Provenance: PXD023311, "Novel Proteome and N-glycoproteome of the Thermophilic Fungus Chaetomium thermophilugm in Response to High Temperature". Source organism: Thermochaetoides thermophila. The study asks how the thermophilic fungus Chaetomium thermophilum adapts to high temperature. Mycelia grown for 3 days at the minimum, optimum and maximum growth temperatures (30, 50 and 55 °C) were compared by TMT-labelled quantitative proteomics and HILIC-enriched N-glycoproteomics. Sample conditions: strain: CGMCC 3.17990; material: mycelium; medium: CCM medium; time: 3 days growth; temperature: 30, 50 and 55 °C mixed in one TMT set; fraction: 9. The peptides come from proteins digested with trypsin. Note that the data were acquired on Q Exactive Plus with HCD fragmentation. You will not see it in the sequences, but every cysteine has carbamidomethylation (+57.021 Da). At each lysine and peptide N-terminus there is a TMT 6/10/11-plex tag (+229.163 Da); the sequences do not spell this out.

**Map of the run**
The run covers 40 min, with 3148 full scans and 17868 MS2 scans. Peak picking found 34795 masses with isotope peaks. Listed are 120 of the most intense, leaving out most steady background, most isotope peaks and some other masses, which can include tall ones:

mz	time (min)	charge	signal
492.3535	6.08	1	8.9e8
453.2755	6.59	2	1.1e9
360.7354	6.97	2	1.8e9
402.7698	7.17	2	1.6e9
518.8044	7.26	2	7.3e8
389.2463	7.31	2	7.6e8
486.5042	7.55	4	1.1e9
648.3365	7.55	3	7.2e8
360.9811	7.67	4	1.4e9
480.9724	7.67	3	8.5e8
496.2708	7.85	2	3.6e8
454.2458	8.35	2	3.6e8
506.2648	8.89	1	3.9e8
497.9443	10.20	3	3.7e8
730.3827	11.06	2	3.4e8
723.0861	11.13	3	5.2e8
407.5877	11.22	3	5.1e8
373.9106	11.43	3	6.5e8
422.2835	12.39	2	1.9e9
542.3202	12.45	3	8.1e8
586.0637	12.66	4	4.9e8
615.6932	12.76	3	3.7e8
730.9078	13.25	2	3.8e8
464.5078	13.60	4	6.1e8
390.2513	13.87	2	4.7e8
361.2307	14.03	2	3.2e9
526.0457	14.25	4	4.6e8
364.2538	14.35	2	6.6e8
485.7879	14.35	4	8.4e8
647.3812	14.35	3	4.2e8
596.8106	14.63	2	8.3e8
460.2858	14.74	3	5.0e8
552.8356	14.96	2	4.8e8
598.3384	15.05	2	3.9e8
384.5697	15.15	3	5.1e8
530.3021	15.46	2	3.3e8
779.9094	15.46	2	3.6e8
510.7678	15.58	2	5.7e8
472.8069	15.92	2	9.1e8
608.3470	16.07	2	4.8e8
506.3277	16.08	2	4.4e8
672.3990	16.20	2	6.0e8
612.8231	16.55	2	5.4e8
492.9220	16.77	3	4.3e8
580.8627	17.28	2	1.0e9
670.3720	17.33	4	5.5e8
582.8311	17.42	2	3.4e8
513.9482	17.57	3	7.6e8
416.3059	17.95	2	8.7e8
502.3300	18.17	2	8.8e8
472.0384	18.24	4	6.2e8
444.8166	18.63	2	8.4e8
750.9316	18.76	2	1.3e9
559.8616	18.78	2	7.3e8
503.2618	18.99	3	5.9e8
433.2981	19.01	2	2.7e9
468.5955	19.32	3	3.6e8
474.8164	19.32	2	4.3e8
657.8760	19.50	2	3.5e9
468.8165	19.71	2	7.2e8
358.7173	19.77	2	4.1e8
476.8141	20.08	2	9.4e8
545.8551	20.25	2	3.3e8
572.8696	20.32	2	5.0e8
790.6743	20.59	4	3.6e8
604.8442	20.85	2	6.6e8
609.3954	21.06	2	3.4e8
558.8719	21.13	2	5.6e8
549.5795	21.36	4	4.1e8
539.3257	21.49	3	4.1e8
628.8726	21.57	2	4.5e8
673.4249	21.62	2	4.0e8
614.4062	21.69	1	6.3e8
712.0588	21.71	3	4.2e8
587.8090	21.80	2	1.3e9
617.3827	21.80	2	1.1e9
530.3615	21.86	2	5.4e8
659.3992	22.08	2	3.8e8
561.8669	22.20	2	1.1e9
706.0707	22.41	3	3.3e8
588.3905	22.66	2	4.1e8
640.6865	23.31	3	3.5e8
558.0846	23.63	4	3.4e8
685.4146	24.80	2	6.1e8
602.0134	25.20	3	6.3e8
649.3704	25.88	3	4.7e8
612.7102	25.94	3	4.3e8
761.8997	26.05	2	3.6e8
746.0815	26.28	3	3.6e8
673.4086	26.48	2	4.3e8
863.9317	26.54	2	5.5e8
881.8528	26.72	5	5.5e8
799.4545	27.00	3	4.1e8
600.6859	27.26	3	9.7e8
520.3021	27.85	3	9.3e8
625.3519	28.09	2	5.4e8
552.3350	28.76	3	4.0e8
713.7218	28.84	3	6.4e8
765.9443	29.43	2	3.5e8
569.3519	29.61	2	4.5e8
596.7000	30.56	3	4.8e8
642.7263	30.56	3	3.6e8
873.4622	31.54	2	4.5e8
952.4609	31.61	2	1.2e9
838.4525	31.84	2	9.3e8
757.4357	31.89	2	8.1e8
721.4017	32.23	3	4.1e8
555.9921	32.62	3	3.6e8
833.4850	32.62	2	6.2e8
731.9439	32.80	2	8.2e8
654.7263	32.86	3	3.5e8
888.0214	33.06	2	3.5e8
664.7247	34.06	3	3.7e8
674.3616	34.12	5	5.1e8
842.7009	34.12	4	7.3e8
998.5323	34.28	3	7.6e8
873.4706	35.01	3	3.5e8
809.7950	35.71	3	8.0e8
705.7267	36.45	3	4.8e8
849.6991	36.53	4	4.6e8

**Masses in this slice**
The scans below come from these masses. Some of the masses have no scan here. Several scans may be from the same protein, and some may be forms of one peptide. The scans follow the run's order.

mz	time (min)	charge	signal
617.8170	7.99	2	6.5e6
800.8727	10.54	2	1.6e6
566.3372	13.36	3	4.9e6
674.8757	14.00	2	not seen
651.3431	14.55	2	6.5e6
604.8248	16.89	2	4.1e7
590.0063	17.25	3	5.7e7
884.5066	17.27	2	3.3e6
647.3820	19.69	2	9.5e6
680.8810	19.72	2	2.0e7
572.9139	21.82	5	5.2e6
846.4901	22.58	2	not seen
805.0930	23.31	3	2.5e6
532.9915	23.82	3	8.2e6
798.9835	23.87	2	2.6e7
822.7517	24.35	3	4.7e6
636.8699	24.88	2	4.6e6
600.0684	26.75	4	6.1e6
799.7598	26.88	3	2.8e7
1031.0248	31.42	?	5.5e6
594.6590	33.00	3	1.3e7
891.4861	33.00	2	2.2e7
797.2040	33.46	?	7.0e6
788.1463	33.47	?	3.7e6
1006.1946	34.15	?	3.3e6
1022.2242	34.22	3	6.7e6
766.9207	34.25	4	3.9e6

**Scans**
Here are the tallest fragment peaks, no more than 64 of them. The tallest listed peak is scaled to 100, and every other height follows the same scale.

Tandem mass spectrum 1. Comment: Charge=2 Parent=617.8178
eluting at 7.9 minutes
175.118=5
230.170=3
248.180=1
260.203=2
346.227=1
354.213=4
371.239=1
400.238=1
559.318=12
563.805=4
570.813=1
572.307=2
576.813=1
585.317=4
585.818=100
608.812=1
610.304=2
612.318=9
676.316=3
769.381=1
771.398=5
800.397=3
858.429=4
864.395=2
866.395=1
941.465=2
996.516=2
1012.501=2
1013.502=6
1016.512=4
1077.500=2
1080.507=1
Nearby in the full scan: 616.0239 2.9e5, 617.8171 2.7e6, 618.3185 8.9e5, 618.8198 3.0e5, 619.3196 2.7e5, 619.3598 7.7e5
Sequence: M[+15.9949]SPDSTPVR
Conf.: 99%
From: DUF1772 domain-containing protein (CTHT_0056090, G0SC64, Chaetomium thermophilum)
Assignments: 585.818 precursor-CH4SO²⁺, 559.318 y5, 612.318 b4-CH4SO, 771.398 y7, 175.118 y1, 858.429 y8, 354.213 y3-NH3, 800.397 b6-CH4SO, 676.316 b4, 230.170 tag ion, 864.395 b6, 996.516 b8-CH4SO, 371.239 y3, 608.812 precursor-H2O²⁺, 400.238 b2-CH4SO

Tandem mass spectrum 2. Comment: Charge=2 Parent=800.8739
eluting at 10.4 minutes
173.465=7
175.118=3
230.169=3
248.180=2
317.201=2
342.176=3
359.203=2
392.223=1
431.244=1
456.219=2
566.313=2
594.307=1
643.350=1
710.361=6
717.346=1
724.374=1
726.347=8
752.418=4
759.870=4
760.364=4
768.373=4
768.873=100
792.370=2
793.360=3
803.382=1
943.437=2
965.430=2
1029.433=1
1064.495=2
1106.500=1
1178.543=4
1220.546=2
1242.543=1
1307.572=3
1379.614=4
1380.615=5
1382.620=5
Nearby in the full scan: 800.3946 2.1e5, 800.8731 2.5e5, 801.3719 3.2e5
Sequence: SNYGM[+15.9949]CAVNPSR
Conf.: 90%
From: Fatty acid synthase subunit beta (CTHT_0037750, G0S867, Chaetomium thermophilum)
Assignments: 768.873 precursor-CH4SO²⁺, 1178.543 b9-CH4SO, 230.169 tag ion, 175.118 y1, 342.176 y3-NH3, 1064.495 b8-CH4SO, 943.437 y9-CH4SO, 566.313 a3, 1220.546 y11-CH4SO, 359.203 y3, 317.201 b1, 965.430 b7-CH4SO, 456.219 y4-NH3, 1106.500 y10-CH4SO, 643.350 y6, 594.307 b3, 431.244 b2, 1242.543 b9, 803.382 y7, 1029.433 b7

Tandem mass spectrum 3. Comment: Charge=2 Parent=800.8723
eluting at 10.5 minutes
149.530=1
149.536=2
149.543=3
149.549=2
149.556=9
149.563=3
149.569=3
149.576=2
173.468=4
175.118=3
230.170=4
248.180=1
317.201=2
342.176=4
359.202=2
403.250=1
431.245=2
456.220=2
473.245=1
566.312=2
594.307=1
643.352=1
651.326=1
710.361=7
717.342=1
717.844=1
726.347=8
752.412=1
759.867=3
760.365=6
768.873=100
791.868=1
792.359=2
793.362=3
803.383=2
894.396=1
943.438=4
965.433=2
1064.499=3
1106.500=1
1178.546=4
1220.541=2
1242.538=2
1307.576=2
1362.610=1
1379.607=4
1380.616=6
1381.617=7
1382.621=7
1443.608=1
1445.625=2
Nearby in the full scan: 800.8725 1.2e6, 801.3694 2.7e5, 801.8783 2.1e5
Same precursor as scan 2 and at about the same time. Shared peaks include that scan's b1, b2, b3, b9, y1, y3, y6 and y7.
Sequence: SNYGM[+15.9949]CAVNPSR
Conf.: 90%
From: Fatty acid synthase subunit beta (CTHT_0037750, G0S867, Chaetomium thermophilum)
Assignments: 768.873 precursor-CH4SO²⁺, 230.170 tag ion, 342.176 y3-NH3, 1178.546 b9-CH4SO, 943.438 y9-CH4SO, 1064.499 b8-CH4SO, 175.118 y1, 792.359 precursor-NH3²⁺, 566.312 a3, 456.220 y4-NH3, 803.383 y7, 359.202 y3, 965.433 b7-CH4SO, 1220.541 y11-CH4SO, 431.245 b2, 317.201 b1, 1242.538 b9, 594.307 b3, 473.245 y4, 651.326 b4, 643.352 y6, 403.250 a2, 894.396 b6-CH4SO, 791.868 precursor-H2O²⁺, 1106.500 y10-CH4SO

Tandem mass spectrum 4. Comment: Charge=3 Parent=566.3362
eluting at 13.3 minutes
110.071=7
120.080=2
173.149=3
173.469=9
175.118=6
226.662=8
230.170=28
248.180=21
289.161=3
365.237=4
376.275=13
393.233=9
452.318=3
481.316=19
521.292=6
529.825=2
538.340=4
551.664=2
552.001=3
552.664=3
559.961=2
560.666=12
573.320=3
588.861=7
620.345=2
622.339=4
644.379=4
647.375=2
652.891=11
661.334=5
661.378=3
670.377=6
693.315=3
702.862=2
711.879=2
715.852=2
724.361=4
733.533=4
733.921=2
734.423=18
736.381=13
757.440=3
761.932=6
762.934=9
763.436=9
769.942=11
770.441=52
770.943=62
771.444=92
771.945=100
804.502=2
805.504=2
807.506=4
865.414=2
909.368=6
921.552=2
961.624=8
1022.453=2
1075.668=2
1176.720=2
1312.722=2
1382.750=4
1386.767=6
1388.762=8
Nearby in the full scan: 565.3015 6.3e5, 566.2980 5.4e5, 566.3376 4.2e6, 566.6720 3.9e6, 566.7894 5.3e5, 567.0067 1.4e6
Sequence: YQTNPMKK
Conf.: 99%
From: Fatty acid synthase subunit beta (CTHT_0037750, G0S867, Chaetomium thermophilum)
Assignments: 230.170 tag ion, 481.316 y4²⁺, 376.275 y1, 736.381 b4, 560.666 precursor-NH3³⁺, 652.891 y7²⁺, 393.233 b1, 961.624 y4, 588.861 y6²⁺, 521.292 b2, 622.339 b3, 365.237 a1, 538.340 y5²⁺, 733.533 y2, 644.379 y7-NH3²⁺, 1075.668 y5, 1176.720 y6, 529.825 y5-NH3²⁺

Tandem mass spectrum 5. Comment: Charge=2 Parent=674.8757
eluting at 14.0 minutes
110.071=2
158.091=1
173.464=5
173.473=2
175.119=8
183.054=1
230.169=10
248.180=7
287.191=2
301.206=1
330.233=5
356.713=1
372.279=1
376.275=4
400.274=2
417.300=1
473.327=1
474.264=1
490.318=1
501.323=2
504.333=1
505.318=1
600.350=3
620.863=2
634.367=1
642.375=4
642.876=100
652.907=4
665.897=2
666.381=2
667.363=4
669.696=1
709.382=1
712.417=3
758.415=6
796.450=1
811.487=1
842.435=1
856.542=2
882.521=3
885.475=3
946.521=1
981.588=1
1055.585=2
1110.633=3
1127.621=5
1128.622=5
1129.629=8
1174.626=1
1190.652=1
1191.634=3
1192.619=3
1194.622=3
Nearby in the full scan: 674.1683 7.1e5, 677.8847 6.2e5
Sequence: GLTM[+15.9949]QVAVER
Conf.: 90%
From: Fatty acid synthase subunit beta (CTHT_0037750, G0S867, Chaetomium thermophilum)
Assignments: 642.876 precursor-CH4SO²⁺, 230.169 tag ion, 175.119 y1, 712.417 b5-CH4SO, 882.521 b7-CH4SO, 1110.633 b9-CH4SO, 885.475 y8-CH4SO, 400.274 b2, 501.323 b3, 287.191 b1, 811.487 b6-CH4SO, 981.588 b8-CH4SO, 473.327 a3, 474.264 y4, 158.091 y1-NH3, 372.279 a2, 1174.626 b9, 946.521 b7

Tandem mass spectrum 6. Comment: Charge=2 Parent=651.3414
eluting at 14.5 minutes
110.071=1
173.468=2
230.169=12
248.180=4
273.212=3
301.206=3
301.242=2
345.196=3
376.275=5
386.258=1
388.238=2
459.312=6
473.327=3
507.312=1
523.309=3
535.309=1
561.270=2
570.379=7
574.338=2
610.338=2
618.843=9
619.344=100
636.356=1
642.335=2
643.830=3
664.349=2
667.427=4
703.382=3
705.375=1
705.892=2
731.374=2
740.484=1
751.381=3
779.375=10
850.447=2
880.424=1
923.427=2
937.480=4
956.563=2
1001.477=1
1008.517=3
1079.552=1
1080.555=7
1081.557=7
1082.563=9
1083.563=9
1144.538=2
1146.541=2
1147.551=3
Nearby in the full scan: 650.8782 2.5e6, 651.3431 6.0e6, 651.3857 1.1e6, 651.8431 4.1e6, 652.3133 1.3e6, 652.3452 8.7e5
Sequence: ASFEDM[+15.9949]K
Conf.: 90%
From: Fatty acid synthase subunit beta (CTHT_0037750, G0S867, Chaetomium thermophilum)
Assignments: 619.344 precursor-CH4SO²⁺, 230.169 tag ion, 779.375 b5, 459.312 y2-CH4SO, 376.275 y1, 937.480 y6-CH4SO, 273.212 a1, 301.206 b1, 751.381 a5, 703.382 y4-CH4SO, 523.309 y2, 664.349 b4, 642.335 precursor-H2O²⁺, 574.338 y3-CH4SO, 388.238 b2, 850.447 y5-CH4SO, 507.312 a3, 1001.477 y6, 535.309 b3, 636.356 a4

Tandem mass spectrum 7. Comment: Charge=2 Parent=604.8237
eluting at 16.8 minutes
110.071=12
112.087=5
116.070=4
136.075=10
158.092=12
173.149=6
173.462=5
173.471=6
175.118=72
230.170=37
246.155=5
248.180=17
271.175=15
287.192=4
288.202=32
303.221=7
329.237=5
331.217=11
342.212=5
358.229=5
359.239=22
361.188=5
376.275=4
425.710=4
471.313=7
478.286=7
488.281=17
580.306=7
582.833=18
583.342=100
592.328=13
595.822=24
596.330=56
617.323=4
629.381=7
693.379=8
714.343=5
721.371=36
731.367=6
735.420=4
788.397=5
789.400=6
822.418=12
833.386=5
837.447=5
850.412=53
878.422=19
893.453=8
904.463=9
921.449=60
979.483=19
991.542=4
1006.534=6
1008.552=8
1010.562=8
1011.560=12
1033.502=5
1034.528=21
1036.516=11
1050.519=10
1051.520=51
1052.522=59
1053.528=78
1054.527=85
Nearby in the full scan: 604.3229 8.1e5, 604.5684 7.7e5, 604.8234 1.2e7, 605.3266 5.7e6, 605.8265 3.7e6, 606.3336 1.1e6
Sequence: TFNEEALR
Conf.: 99%
From: Fatty acid synthase subunit beta (CTHT_0037750, G0S867, Chaetomium thermophilum)
Assignments: 175.118 y1, 921.449 b6, 850.412 b5, 230.170 tag ion, 721.371 b4, 288.202 y2, 595.822 precursor-H2O²⁺, 359.239 y3, 1034.528 b7, 488.281 y4, 271.175 y2-NH3, 592.328 b3, 822.418 a5, 158.092 y1-NH3, 331.217 b1, 693.379 a4, 893.453 a6, 478.286 b2, 303.221 a1, 731.367 y6, 1006.534 a7, 833.386 b5-NH3, 342.212 y3-NH3, 714.343 y6-NH3, 112.087 imm. R-NH3, 617.323 y5

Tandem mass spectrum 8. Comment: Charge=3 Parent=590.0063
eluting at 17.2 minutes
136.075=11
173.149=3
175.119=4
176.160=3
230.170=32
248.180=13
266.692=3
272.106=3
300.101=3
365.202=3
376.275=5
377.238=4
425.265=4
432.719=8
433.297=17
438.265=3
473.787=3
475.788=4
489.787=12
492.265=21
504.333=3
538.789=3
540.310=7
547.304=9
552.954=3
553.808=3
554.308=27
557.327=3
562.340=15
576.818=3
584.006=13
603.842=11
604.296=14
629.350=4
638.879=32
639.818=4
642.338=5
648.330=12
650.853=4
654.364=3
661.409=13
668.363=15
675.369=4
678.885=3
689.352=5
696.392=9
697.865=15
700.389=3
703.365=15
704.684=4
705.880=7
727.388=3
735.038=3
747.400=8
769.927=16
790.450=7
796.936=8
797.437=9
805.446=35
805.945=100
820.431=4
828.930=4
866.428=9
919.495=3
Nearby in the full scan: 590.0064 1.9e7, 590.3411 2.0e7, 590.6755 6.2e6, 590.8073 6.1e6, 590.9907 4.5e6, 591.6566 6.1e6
Sequence: FDKEEVEGK
Conf.: 99%
From: DUF1772 domain-containing protein (CTHT_0056090, G0SC64, Chaetomium thermophilum)
Assignments: 230.170 tag ion, 638.879 y7²⁺, 554.308 b5²⁺, 492.265 b2, 433.297 y2, 668.363 b7²⁺, 562.340 y3, 661.409 y4, 584.006 precursor-H2O³⁺, 489.787 b4²⁺, 603.842 b6²⁺, 696.392 y8²⁺, 790.450 y5, 376.275 y1, 377.238 b1, 425.265 b3²⁺, 919.495 y6

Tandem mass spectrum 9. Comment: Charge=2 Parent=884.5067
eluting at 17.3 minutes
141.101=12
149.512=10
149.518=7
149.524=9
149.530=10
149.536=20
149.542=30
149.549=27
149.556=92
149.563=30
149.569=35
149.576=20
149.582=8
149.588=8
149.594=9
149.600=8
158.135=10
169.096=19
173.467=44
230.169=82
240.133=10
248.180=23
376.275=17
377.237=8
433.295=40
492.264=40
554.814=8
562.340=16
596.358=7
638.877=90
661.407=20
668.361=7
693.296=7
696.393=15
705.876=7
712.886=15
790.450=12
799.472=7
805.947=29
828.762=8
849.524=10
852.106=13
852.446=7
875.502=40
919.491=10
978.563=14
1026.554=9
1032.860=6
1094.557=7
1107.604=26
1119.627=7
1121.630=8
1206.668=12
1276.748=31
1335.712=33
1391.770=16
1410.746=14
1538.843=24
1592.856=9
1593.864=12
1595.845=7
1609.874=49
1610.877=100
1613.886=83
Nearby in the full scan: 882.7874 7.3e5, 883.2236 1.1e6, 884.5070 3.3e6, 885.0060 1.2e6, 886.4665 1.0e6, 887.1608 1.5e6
Same neutral mass as scan 8, in a different charge state and at about the same time. The peaks in common include that scan's y1, y2, y3, y4, y5, y6, y7²⁺ and y8²⁺.
Sequence: FDKEEVEGK
Conf.: 99%
From: DUF1772 domain-containing protein (CTHT_0056090, G0SC64, Chaetomium thermophilum)
Assignments: 638.877 y7²⁺, 230.169 tag ion, 875.502 precursor-H2O²⁺, 433.295 y2, 492.264 b2, 1335.712 b7, 1276.748 y7, 1107.604 b5, 661.407 y4, 376.275 y1, 1391.770 y8, 562.340 y3, 696.393 y8²⁺, 978.563 b4, 790.450 y5, 1206.668 b6, 849.524 b3, 919.491 y6, 377.237 b1, 668.361 b7²⁺

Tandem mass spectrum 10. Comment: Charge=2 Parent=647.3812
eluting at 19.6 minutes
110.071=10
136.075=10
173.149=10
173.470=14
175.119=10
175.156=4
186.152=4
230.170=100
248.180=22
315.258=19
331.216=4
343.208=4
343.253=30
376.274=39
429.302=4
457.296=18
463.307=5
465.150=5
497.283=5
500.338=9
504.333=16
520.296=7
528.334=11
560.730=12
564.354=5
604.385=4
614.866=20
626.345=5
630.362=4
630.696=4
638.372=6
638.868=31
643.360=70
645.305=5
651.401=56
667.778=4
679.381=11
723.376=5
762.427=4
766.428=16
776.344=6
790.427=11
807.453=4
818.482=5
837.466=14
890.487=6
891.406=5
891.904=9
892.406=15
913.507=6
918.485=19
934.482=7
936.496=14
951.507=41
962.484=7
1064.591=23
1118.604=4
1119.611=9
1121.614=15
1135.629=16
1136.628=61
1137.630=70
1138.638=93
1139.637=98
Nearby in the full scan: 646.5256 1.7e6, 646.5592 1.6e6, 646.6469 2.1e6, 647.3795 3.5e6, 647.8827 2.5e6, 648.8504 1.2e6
Sequence: LNADFQK
Conf.: 99%
From: Fatty acid synthase subunit beta (CTHT_0037750, G0S867, Chaetomium thermophilum)
Assignments: 230.170 tag ion, 643.360 b4, 651.401 y3, 951.507 y6, 376.274 y1, 638.868 precursor-NH3²⁺, 343.253 b1, 315.258 a1, 918.485 b6, 457.296 b2, 504.333 y2, 766.428 y4, 837.466 y5, 790.427 b5, 528.334 b3, 500.338 a3, 934.482 y6-NH3, 890.487 a6, 638.372 precursor-H2O²⁺, 429.302 a2

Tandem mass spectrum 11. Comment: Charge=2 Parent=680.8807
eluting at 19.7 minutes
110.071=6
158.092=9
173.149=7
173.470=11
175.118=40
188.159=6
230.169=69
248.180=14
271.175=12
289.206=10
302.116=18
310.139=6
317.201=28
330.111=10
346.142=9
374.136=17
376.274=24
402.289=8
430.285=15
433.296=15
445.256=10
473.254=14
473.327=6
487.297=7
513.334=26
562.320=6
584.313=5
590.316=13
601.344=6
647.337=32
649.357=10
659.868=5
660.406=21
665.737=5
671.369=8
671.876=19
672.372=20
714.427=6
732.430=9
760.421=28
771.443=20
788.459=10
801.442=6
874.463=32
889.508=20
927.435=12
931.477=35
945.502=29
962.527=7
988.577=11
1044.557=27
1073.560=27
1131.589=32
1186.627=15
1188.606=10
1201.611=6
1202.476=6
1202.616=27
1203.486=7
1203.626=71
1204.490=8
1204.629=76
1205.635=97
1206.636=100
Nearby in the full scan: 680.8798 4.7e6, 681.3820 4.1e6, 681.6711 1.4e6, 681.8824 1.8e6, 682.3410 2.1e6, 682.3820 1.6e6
Sequence: SLCGLNAQLR
Conf.: 99%
From: Fatty acid synthase subunit beta (CTHT_0037750, G0S867, Chaetomium thermophilum)
Assignments: 230.169 tag ion, 175.118 y1, 931.477 y8, 874.463 b6, 647.337 b4, 945.502 b7, 760.421 b5, 317.201 b1, 1073.560 b8, 1044.557 y9, 672.372 precursor-NH3²⁺, 771.443 y7, 671.876 precursor-H2O²⁺, 430.285 b2, 590.316 b3, 271.175 y2-NH3, 289.206 a1, 158.092 y1-NH3, 732.430 a5, 402.289 a2, 487.297 y4, 601.344 y5, 714.427 y6, 562.320 a3, 584.313 y5-NH3

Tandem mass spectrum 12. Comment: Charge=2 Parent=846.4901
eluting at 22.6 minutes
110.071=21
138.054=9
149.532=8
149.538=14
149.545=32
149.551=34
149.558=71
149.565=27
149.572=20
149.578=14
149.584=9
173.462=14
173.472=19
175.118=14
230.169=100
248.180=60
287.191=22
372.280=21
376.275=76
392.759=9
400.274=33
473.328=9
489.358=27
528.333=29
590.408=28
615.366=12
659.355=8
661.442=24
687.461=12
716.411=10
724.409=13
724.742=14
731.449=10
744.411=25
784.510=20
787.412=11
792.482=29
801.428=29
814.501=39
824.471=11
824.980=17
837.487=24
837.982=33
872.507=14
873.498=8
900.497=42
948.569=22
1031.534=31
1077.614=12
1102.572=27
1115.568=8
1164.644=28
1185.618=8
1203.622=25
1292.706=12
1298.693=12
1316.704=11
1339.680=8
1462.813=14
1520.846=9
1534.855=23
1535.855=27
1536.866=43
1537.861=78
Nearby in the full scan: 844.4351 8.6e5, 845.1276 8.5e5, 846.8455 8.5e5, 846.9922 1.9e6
Sequence: GIQSEGVMATIK
Conf.: 99%
From: beta-glucosidase (CTHT_0010430, G0S0L4, Chaetomium thermophilum)
Assignments: 230.169 tag ion, 376.275 y1, 900.497 b7, 837.982 precursor-NH3²⁺, 400.274 b2, 1031.534 b8, 792.482 y5, 801.428 b6, 528.333 b3, 1164.644 y9, 590.408 y3, 489.358 y2, 1102.572 b9, 1203.622 b10, 744.411 b5, 837.487 precursor-H2O²⁺, 661.442 y4, 948.569 y7, 287.191 b1, 372.280 a2, 872.507 a7, 1292.706 y10, 1077.614 y8, 615.366 b4, 1298.693 b11-H2O, 1316.704 b11, 716.411 a5, 1185.618 b10-H2O

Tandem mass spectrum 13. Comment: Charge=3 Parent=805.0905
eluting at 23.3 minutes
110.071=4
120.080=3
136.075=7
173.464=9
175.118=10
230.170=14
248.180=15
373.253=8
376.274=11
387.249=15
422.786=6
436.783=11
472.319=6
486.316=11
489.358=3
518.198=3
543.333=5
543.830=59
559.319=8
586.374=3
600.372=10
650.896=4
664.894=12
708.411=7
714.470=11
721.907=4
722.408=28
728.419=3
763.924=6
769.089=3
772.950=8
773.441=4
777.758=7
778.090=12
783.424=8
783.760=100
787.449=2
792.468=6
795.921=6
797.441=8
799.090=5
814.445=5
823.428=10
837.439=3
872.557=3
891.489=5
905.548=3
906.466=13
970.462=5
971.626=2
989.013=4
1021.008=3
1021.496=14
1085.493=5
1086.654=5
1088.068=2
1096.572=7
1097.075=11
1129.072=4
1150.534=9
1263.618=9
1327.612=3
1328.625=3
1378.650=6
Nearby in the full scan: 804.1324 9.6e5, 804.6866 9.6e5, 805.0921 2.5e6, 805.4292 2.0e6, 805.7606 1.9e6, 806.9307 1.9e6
Sequence: KGEVVDLEDM[+15.9949]TYGEVVR
Conf.: 99%
From: Fatty acid synthase subunit beta (CTHT_0037750, G0S867, Chaetomium thermophilum)
Assignments: 783.760 precursor-CH4SO³⁺, 543.830 b6²⁺, 722.408 b9²⁺, 387.249 b3²⁺, 1021.496 y9-CH4SO, 230.170 tag ion, 906.466 y8-CH4SO, 664.894 b8²⁺, 486.316 b5²⁺, 436.783 b4²⁺, 600.372 b7²⁺, 823.428 y7, 175.118 y1, 1263.618 y11-CH4SO, 1150.534 y10-CH4SO, 559.319 y5, 373.253 y3, 136.075 imm. Y, 1378.650 y12-CH4SO, 795.921 b10²⁺, 970.462 y8, 1085.493 y9, 799.090 precursor-H2O³⁺, 1086.654 b6, 837.439 b11-H2O²⁺, 872.557 b4, 1021.008 b14²⁺, 1328.625 y11 M+1, 1327.612 y11, 971.626 b5

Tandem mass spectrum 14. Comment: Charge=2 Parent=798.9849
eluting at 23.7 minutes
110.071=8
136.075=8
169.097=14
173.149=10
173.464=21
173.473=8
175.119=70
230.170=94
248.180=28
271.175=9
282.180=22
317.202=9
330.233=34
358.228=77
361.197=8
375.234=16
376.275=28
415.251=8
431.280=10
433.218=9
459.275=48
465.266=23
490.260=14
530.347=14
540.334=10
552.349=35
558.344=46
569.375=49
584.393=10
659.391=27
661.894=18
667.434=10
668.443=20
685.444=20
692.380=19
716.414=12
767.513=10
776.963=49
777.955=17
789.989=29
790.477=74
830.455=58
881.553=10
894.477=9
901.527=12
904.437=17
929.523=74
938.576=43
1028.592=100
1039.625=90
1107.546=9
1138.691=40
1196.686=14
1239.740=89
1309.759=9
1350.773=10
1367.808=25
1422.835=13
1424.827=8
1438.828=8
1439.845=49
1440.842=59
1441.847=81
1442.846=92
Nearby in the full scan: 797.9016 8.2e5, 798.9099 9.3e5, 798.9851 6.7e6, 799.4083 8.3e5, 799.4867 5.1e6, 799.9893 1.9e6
Sequence: QTVTGNVVPALIR
Conf.: 99%
From: Fatty acid synthase subunit beta (CTHT_0037750, G0S867, Chaetomium thermophilum)
Assignments: 1028.592 b8, 230.170 tag ion, 1039.625 y10, 1239.740 y12, 358.228 b1, 929.523 b7, 790.477 precursor-NH3²⁺, 175.119 y1, 830.455 b6, 569.375 y5, 459.275 b2, 558.344 b3, 938.576 y9, 1138.691 y11, 552.349 y5-NH3, 330.233 a1, 659.391 b4, 282.180 internal-PAL, 668.443 y6, 169.097 internal-PA, 1196.686 b10, 530.347 a3, 716.414 b5, 901.527 a7, 767.513 y7, 881.553 y8, 431.280 a2, 540.334 b3-H2O, 1309.759 b11, 271.175 y2-NH3

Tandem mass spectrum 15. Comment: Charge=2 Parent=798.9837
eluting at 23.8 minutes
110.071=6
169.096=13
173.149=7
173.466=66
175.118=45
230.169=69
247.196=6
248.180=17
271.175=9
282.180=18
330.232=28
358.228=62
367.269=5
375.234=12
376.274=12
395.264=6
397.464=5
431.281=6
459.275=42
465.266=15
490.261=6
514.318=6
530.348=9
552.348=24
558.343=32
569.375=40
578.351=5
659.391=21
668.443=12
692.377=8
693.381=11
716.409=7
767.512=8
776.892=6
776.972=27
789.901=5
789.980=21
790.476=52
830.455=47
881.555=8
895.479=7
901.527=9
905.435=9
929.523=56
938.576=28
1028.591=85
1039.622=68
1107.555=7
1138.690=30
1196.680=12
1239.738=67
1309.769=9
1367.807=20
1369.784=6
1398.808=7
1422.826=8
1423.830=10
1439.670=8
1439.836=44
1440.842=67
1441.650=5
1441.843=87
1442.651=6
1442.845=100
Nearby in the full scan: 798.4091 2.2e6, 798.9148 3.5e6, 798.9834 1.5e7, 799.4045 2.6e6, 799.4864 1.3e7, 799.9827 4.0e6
The same precursor as scan 14 and at about the same time. Shared peaks include that scan's y5, y6, y7, y8, y9, y10, y11 and y12.
Sequence: QTVTGNVVPALIR
Conf.: 99%
From: Fatty acid synthase subunit beta (CTHT_0037750, G0S867, Chaetomium thermophilum)
Assignments: 1028.591 b8, 230.169 tag ion, 1039.622 y10, 1239.738 y12, 358.228 b1, 929.523 b7, 790.476 precursor-NH3²⁺, 830.455 b6, 175.118 y1, 459.275 b2, 569.375 y5, 558.343 b3, 1138.690 y11, 938.576 y9, 330.232 a1, 552.348 y5-NH3, 789.980 precursor-H2O²⁺, 659.391 b4, 282.180 internal-PAL, 169.096 internal-PA, 1196.680 b10, 668.443 y6, 271.175 y2-NH3, 901.527 a7, 1309.769 b11, 530.348 a3, 881.555 y8, 767.512 y7, 716.409 b5, 431.281 a2, 395.264 internal-PALI

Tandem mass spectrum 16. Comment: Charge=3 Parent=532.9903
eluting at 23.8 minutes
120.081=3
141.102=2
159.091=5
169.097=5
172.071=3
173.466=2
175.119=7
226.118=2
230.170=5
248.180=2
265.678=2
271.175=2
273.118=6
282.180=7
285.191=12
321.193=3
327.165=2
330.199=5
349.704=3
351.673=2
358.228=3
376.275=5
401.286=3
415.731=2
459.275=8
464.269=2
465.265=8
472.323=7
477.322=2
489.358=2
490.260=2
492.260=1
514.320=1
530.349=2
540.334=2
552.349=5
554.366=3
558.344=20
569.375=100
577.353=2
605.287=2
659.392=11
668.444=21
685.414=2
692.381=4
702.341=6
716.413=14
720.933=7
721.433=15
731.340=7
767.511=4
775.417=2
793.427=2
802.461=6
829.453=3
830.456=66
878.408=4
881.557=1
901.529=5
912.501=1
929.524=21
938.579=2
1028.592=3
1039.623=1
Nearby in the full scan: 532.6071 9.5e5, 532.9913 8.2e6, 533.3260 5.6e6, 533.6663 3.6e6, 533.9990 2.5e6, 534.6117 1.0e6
The same neutral mass as scan 15, in a different charge state and at about the same time. The peaks in common include that scan's b8, y1, y5, y6, y7, y8, y9 and y10.
Sequence: QTVTGNVVPALIR
Conf.: 99%
From: Fatty acid synthase subunit beta (CTHT_0037750, G0S867, Chaetomium thermophilum)
Assignments: 569.375 y5, 830.456 b6, 929.524 b7, 668.444 y6, 558.344 b3, 716.413 b5, 285.191 y5²⁺, 659.392 b4, 459.275 b2, 472.323 y4, 175.119 y1, 282.180 internal-PAL, 273.118 internal-TGN, 802.461 a6, 230.170 tag ion, 169.097 internal-PA, 552.349 y5-NH3, 901.529 a7, 767.511 y7, 358.228 b1, 172.071 internal-GN, 401.286 y3, 1028.592 b8, 530.349 a3, 540.334 b3-H2O, 938.579 y9, 271.175 y2-NH3, 141.102 internal-PA-CO, 912.501 b7-NH3, 1039.623 y10, 881.557 y8

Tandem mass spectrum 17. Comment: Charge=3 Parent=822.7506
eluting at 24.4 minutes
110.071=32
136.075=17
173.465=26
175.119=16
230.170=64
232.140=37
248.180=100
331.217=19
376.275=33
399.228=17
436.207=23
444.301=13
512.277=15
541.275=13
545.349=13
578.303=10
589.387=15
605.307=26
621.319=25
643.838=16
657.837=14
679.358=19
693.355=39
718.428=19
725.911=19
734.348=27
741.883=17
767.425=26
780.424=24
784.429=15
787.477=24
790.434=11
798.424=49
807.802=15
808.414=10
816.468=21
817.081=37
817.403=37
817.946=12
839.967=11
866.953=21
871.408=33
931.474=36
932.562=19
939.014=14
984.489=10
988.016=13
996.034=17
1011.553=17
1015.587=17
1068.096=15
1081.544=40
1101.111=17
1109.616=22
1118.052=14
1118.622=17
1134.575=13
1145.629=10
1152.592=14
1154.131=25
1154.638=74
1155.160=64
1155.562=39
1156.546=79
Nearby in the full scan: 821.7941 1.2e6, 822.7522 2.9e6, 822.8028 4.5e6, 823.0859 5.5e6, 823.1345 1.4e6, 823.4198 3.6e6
Sequence: FTYRPEAGYAPIHEIMEGR
Conf.: 98%
From: Fatty acid synthase subunit beta (CTHT_0037750, G0S867, Chaetomium thermophilum)
Assignments: 230.170 tag ion, 798.424 b12²⁺, 1081.544 y9, 693.355 b10²⁺, 817.081 precursor-NH3³⁺, 232.140 y2, 931.474 b14²⁺, 871.408 y7, 110.071 imm. H, 734.348 y6, 605.307 y5, 780.424 b4-NH3, 436.207 y7²⁺, 866.953 b13²⁺, 741.883 b11²⁺, 399.228 b4²⁺, 136.075 imm. Y, 175.119 y1, 512.277 b6²⁺, 657.837 b9²⁺, 1118.052 b17²⁺, 988.016 b15²⁺, 1134.575 b8-NH3, 541.275 y9²⁺, 984.489 y8

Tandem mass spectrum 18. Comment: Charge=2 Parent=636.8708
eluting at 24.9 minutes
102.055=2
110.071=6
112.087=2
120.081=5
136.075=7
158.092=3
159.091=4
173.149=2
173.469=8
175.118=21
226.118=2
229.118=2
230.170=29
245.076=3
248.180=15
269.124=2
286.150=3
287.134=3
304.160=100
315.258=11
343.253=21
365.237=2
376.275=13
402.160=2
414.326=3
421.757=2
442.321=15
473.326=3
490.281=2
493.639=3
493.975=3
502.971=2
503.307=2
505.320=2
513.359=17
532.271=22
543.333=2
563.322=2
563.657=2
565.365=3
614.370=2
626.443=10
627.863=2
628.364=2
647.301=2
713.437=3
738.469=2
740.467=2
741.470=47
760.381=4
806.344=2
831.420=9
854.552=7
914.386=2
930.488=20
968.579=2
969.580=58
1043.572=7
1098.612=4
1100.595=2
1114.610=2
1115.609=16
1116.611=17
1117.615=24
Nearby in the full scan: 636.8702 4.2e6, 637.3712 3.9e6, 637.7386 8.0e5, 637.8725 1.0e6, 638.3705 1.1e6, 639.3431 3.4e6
Sequence: IVALDIDER
Conf.: 99%
From: Pre-mRNA-splicing factor (CTHT_0071530, G0SFN9, Chaetomium thermophilum)
Assignments: 304.160 y2, 969.580 b7, 741.470 b5, 230.170 tag ion, 532.271 y4, 175.118 y1, 343.253 b1, 930.488 y8, 513.359 b3, 442.321 b2, 315.258 a1, 626.443 b4, 831.420 y7, 854.552 b6, 1098.612 b8, 760.381 y6, 287.134 y2-NH3, 158.092 y1-NH3, 286.150 y2-H2O, 414.326 a2, 245.076 internal-DE, 402.160 y3-NH3, 647.301 y5, 628.364 precursor-H2O²⁺ M+1, 229.118 internal-LD, 112.087 imm. R-NH3, 627.863 precursor-H2O²⁺, 102.055 imm. E

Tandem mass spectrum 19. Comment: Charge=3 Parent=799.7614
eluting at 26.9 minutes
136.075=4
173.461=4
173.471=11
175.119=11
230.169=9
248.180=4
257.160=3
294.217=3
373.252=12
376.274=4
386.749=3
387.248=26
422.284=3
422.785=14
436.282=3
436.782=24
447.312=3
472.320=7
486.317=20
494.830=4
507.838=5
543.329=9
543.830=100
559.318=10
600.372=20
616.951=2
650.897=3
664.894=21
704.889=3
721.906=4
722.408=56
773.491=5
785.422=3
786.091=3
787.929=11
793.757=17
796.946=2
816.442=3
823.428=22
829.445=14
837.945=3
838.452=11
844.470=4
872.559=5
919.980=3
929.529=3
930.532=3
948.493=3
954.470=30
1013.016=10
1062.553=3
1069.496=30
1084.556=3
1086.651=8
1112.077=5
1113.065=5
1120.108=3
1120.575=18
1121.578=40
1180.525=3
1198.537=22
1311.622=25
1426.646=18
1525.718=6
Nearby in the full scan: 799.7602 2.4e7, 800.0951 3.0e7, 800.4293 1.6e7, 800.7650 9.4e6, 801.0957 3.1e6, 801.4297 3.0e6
Against scan 13, this peptide measures about 15.99 Da lighter. Shared peaks include that scan's b6²⁺, b7²⁺, b8²⁺, b9²⁺, y1, y3, y5 and y7. Shifted by that mass, divided by the ion's charge: scan 13's b10²⁺ to 787.929, b14²⁺ to 1013.016, y8 to 954.470, y9 to 1069.496, y11 to 1311.622.
Sequence: KGEVVDLEDMTYGEVVR
Conf.: 99%
From: Fatty acid synthase subunit beta (CTHT_0037750, G0S867, Chaetomium thermophilum)
Assignments: 543.830 b6²⁺, 722.408 b9²⁺, 1069.496 y9, 954.470 y8, 387.248 b3²⁺, 1311.622 y11, 436.782 b4²⁺, 823.428 y7, 1198.537 y10, 664.894 b8²⁺, 486.317 b5²⁺, 600.372 b7²⁺, 1426.646 y12, 793.757 precursor-H2O³⁺, 829.445 b11-H2O²⁺, 373.252 y3, 175.119 y1, 787.929 b10²⁺, 838.452 b11²⁺, 559.318 y5, 1013.016 b14²⁺, 230.169 tag ion, 1086.651 b6, 1525.718 y13, 1112.077 b16²⁺, 872.559 b4, 773.491 b3, 136.075 imm. Y, 919.980 b12²⁺, 948.493 b13²⁺, 257.160 y2-NH3, 1180.525 y10-H2O, 1062.553 b15²⁺, 294.217 b1²⁺

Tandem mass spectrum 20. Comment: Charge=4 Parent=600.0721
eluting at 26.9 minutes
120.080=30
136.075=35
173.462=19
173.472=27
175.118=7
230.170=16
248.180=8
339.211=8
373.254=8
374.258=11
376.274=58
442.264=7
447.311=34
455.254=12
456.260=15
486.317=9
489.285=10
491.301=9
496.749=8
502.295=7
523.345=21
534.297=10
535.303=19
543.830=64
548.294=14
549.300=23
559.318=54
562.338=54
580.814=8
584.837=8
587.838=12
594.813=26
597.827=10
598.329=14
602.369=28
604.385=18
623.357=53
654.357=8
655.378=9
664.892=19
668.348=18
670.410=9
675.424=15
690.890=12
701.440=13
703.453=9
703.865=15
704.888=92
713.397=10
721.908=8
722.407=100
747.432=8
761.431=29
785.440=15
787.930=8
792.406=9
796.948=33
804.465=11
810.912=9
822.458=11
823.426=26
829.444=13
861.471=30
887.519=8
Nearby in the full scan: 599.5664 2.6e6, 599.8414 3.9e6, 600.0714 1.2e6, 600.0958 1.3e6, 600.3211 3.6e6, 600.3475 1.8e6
The same neutral mass as scan 19, at another charge and at about the same time. Shared peaks include scan 19's b6²⁺, b8²⁺, b9²⁺, b10²⁺, y1, y3, y5 and y7.
Sequence: KGEVVDLEDMTYGEVVR
Conf.: 99%
From: Fatty acid synthase subunit beta (CTHT_0037750, G0S867, Chaetomium thermophilum)
Assignments: 722.407 b9²⁺, 543.830 b6²⁺, 559.318 y5, 136.075 imm. Y, 823.426 y7, 664.892 b8²⁺, 230.170 tag ion, 829.444 b11-H2O²⁺, 713.397 b9-H2O²⁺, 486.317 b5²⁺, 787.930 b10²⁺, 373.254 y3, 502.295 y4, 175.118 y1

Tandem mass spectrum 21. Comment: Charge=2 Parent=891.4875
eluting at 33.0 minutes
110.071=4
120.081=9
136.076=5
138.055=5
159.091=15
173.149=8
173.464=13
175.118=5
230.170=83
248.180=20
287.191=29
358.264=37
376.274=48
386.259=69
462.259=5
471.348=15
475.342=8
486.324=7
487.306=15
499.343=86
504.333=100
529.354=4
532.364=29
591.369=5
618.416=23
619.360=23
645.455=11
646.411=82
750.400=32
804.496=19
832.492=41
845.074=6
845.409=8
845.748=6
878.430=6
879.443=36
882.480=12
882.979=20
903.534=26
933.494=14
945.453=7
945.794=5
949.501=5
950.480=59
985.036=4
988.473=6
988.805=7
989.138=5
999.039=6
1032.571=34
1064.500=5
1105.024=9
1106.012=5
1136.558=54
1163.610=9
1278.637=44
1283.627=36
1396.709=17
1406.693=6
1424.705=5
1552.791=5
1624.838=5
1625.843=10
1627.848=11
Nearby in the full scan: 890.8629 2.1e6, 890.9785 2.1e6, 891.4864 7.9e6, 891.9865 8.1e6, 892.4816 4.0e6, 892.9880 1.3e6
Sequence: GVLFWAEMDQK
Conf.: 99%
From: Fatty acid synthase subunit beta (CTHT_0037750, G0S867, Chaetomium thermophilum)
Assignments: 504.333 y2, 499.343 b3, 230.170 tag ion, 646.411 b4, 386.259 b2, 950.480 y6, 1136.558 y7, 376.274 y1, 1278.637 b9, 832.492 b5, 358.264 a2, 1283.627 y8, 879.443 y5, 1032.571 b7, 750.400 y4, 287.191 b1, 903.534 b6, 619.360 y3, 618.416 a4, 882.979 precursor-NH3²⁺, 804.496 a5, 1396.709 y9, 471.348 a3, 487.306 y2-NH3, 159.091 imm. W, 882.480 precursor-H2O²⁺, 1163.610 b8, 120.081 imm. F, 486.324 y2-H2O, 1406.693 b10

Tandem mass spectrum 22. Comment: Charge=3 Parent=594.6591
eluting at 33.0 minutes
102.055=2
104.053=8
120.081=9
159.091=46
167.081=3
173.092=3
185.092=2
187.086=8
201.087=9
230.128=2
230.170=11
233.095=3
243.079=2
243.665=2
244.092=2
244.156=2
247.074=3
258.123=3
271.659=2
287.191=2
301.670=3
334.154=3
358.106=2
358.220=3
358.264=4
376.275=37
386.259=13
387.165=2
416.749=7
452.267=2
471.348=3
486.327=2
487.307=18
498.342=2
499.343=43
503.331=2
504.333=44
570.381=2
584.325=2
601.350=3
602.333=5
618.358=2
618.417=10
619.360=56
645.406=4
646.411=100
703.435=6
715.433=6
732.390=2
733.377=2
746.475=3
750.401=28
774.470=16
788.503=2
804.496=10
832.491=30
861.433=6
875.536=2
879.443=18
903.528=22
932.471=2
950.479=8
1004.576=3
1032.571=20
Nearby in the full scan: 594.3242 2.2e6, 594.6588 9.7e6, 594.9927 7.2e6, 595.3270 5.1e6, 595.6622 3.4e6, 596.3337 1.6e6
The same neutral mass as scan 21, at another charge and at about the same time. Shared peaks include that scan's b6, b7, y1, y2, y3, y4, y5 and y6.
Sequence: GVLFWAEMDQK
Conf.: 99%
From: Fatty acid synthase subunit beta (CTHT_0037750, G0S867, Chaetomium thermophilum)
Assignments: 646.411 b4, 619.360 y3, 159.091 imm. W, 504.333 y2, 499.343 b3, 376.275 y1, 832.491 b5, 750.401 y4, 903.528 b6, 1032.571 b7, 487.307 y2-NH3, 879.443 y5, 386.259 b2, 230.170 tag ion, 618.417 a4, 804.496 a5, 120.081 imm. F, 201.087 internal-AE, 104.053 imm. M, 950.479 y6, 861.433 y5-H2O, 602.333 y3-NH3, 358.264 a2, 301.670 y3-NH3²⁺, 334.154 internal-FW, 601.350 y3-H2O, 173.092 internal-AE-CO, 471.348 a3, 1004.576 a7, 258.123 internal-WA, 247.074 internal-MD, 244.156 y2-NH3²⁺, 387.165 internal-WAE, 102.055 imm. E, 732.390 y4-H2O, 244.092 internal-DQ, 875.536 a6, 932.471 y6-H2O, 287.191 b1, 733.377 y4-NH3, 230.128 internal-WA-CO

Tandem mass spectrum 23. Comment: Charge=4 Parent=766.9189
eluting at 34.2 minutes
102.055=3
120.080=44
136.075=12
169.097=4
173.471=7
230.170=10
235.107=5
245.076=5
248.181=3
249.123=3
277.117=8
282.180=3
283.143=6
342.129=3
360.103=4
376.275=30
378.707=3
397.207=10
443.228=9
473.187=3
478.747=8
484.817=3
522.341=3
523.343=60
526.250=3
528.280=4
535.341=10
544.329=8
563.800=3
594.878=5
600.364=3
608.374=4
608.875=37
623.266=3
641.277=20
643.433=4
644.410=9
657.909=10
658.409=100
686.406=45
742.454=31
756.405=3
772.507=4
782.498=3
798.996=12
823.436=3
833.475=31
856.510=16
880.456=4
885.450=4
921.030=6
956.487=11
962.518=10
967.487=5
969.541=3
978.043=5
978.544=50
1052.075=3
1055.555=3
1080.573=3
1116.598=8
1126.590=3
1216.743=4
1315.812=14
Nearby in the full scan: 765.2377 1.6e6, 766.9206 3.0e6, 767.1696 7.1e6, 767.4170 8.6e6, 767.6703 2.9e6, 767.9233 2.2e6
Sequence: GQKPVTFVPALDEDFEFYFK
Conf.: 99%
From: Fatty acid synthase subunit beta (CTHT_0037750, G0S867, Chaetomium thermophilum)
Assignments: 658.409 b8²⁺, 523.343 y2, 978.544 b14²⁺, 686.406 y3, 120.080 imm. F, 608.875 b7²⁺, 833.475 y4, 742.454 b10²⁺, 376.275 y1, 641.277 internal-PALDED, 856.510 b12²⁺, 1315.812 b8, 798.996 b11²⁺, 136.075 imm. Y, 535.341 b6²⁺, 397.207 internal-PALD, 962.518 y5, 230.170 tag ion, 277.117 internal-FE, 1116.598 b16²⁺, 921.030 b13²⁺, 245.076 internal-DE, 1216.743 b7, 360.103 internal-DED, 169.097 internal-PA, 772.507 b3, 1052.075 b15²⁺, 473.187 internal-LDED, 249.123 internal-TF, 484.817 b5²⁺, 282.180 internal-PAL, 526.250 internal-PALDE, 600.364 b7-NH3²⁺, 969.541 b14-H2O²⁺, 102.055 imm. E

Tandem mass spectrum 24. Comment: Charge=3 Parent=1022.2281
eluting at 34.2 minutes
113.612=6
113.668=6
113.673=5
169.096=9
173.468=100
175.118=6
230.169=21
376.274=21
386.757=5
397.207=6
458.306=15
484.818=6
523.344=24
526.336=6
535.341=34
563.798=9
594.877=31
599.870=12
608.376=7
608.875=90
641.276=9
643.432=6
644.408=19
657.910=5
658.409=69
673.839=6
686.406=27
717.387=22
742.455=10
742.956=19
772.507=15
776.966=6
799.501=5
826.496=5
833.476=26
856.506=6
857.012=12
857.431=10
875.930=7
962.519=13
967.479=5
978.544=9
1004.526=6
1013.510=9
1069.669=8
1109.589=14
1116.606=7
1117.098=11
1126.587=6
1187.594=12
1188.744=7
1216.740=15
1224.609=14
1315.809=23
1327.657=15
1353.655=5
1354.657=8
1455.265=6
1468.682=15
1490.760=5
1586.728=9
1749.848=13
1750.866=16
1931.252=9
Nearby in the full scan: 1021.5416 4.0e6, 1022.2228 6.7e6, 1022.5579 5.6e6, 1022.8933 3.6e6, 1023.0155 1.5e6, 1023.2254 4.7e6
The same neutral mass as scan 23, in a different charge state and at about the same time. The peaks in common include scan 23's b12²⁺, b14²⁺, b16²⁺, y1, y2, y3, y4 and y5.
Sequence: GQKPVTFVPALDEDFEFYFK
Conf.: 99%
From: Fatty acid synthase subunit beta (CTHT_0037750, G0S867, Chaetomium thermophilum)
Assignments: 608.875 b7²⁺, 658.409 b8²⁺, 535.341 b6²⁺, 686.406 y3, 833.476 y4, 523.344 y2, 1315.809 b8, 230.169 tag ion, 376.274 y1, 1750.866 y12 M+1, 1216.740 b7, 1468.682 y9, 772.507 b3, 1109.589 y6, 1224.609 y7, 1749.848 y12, 962.519 y5, 857.012 b12²⁺ M+1, 599.870 b7-H2O²⁺, 742.455 b10²⁺, 169.096 internal-PA, 641.276 internal-PALDED, 978.544 b14²⁺, 1354.657 y8 M+1, 1069.669 b6, 1116.606 b16²⁺, 1188.744 a7, 397.207 internal-PALD, 856.506 b12²⁺, 484.818 b5²⁺, 526.336 b6-H2O²⁺, 386.757 b3²⁺, 1353.655 y8

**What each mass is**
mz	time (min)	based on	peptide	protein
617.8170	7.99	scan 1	M[+15.9949]SPDSTPVR	DUF1772 domain-containing protein (G0SC64)
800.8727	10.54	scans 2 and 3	SNYGM[+15.9949]CAVNPSR	Fatty acid synthase subunit beta (G0S867)
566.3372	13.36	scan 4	YQTNPMKK	Fatty acid synthase subunit beta (G0S867)
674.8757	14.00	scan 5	GLTM[+15.9949]QVAVER	Fatty acid synthase subunit beta (G0S867)
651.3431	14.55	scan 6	ASFEDM[+15.9949]K	Fatty acid synthase subunit beta (G0S867)
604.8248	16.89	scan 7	TFNEEALR	Fatty acid synthase subunit beta (G0S867)
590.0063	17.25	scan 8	FDKEEVEGK	DUF1772 domain-containing protein (G0SC64)
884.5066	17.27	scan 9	FDKEEVEGK	DUF1772 domain-containing protein (G0SC64)
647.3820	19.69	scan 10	LNADFQK	Fatty acid synthase subunit beta (G0S867)
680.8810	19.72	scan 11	SLCGLNAQLR	Fatty acid synthase subunit beta (G0S867)
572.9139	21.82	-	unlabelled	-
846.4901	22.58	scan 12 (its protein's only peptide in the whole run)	GIQSEGVMATIK	beta-glucosidase (G0S0L4) (rests on one peptide)
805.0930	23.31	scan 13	KGEVVDLEDM[+15.9949]TYGEVVR	Fatty acid synthase subunit beta (G0S867)
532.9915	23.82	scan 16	QTVTGNVVPALIR	Fatty acid synthase subunit beta (G0S867)
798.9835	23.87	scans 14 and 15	QTVTGNVVPALIR	Fatty acid synthase subunit beta (G0S867)
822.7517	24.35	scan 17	FTYRPEAGYAPIHEIMEGR	Fatty acid synthase subunit beta (G0S867)
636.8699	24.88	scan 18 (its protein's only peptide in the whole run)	IVALDIDER	Pre-mRNA-splicing factor (G0SFN9) (rests on one peptide)
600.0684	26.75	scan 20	KGEVVDLEDMTYGEVVR	Fatty acid synthase subunit beta (G0S867)
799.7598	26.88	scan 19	KGEVVDLEDMTYGEVVR	Fatty acid synthase subunit beta (G0S867)
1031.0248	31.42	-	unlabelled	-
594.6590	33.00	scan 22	GVLFWAEMDQK	Fatty acid synthase subunit beta (G0S867)
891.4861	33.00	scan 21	GVLFWAEMDQK	Fatty acid synthase subunit beta (G0S867)
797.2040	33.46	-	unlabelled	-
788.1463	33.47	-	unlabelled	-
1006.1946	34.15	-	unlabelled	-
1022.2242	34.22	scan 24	GQKPVTFVPALDEDFEFYFK	Fatty acid synthase subunit beta (G0S867)
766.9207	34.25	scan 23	GQKPVTFVPALDEDFEFYFK	Fatty acid synthase subunit beta (G0S867)

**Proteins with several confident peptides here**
- Scans 1, 8 and 9: 2 peptides of DUF1772 domain-containing protein (CTHT_0056090, G0SC64, Chaetomium thermophilum). These scans cover residues 1-9 and 130-138 of its 185 residues.
- Scans 2, 3, 4, 5, 6, 7, 10, 11, 13, 14, 15, 16, 17, 19, 20, 21, 22, 23 and 24: 12 peptides of Fatty acid synthase subunit beta (CTHT_0037750, G0S867, Chaetomium thermophilum). These scans cover residues 397-406, 480-492, 873-883, 907-913, 921-937, 1025-1044, 1187-1194, 1263-1281, 1819-1825, 1867-1876, 1882-1893 and 1897-1904 of its 2122 residues.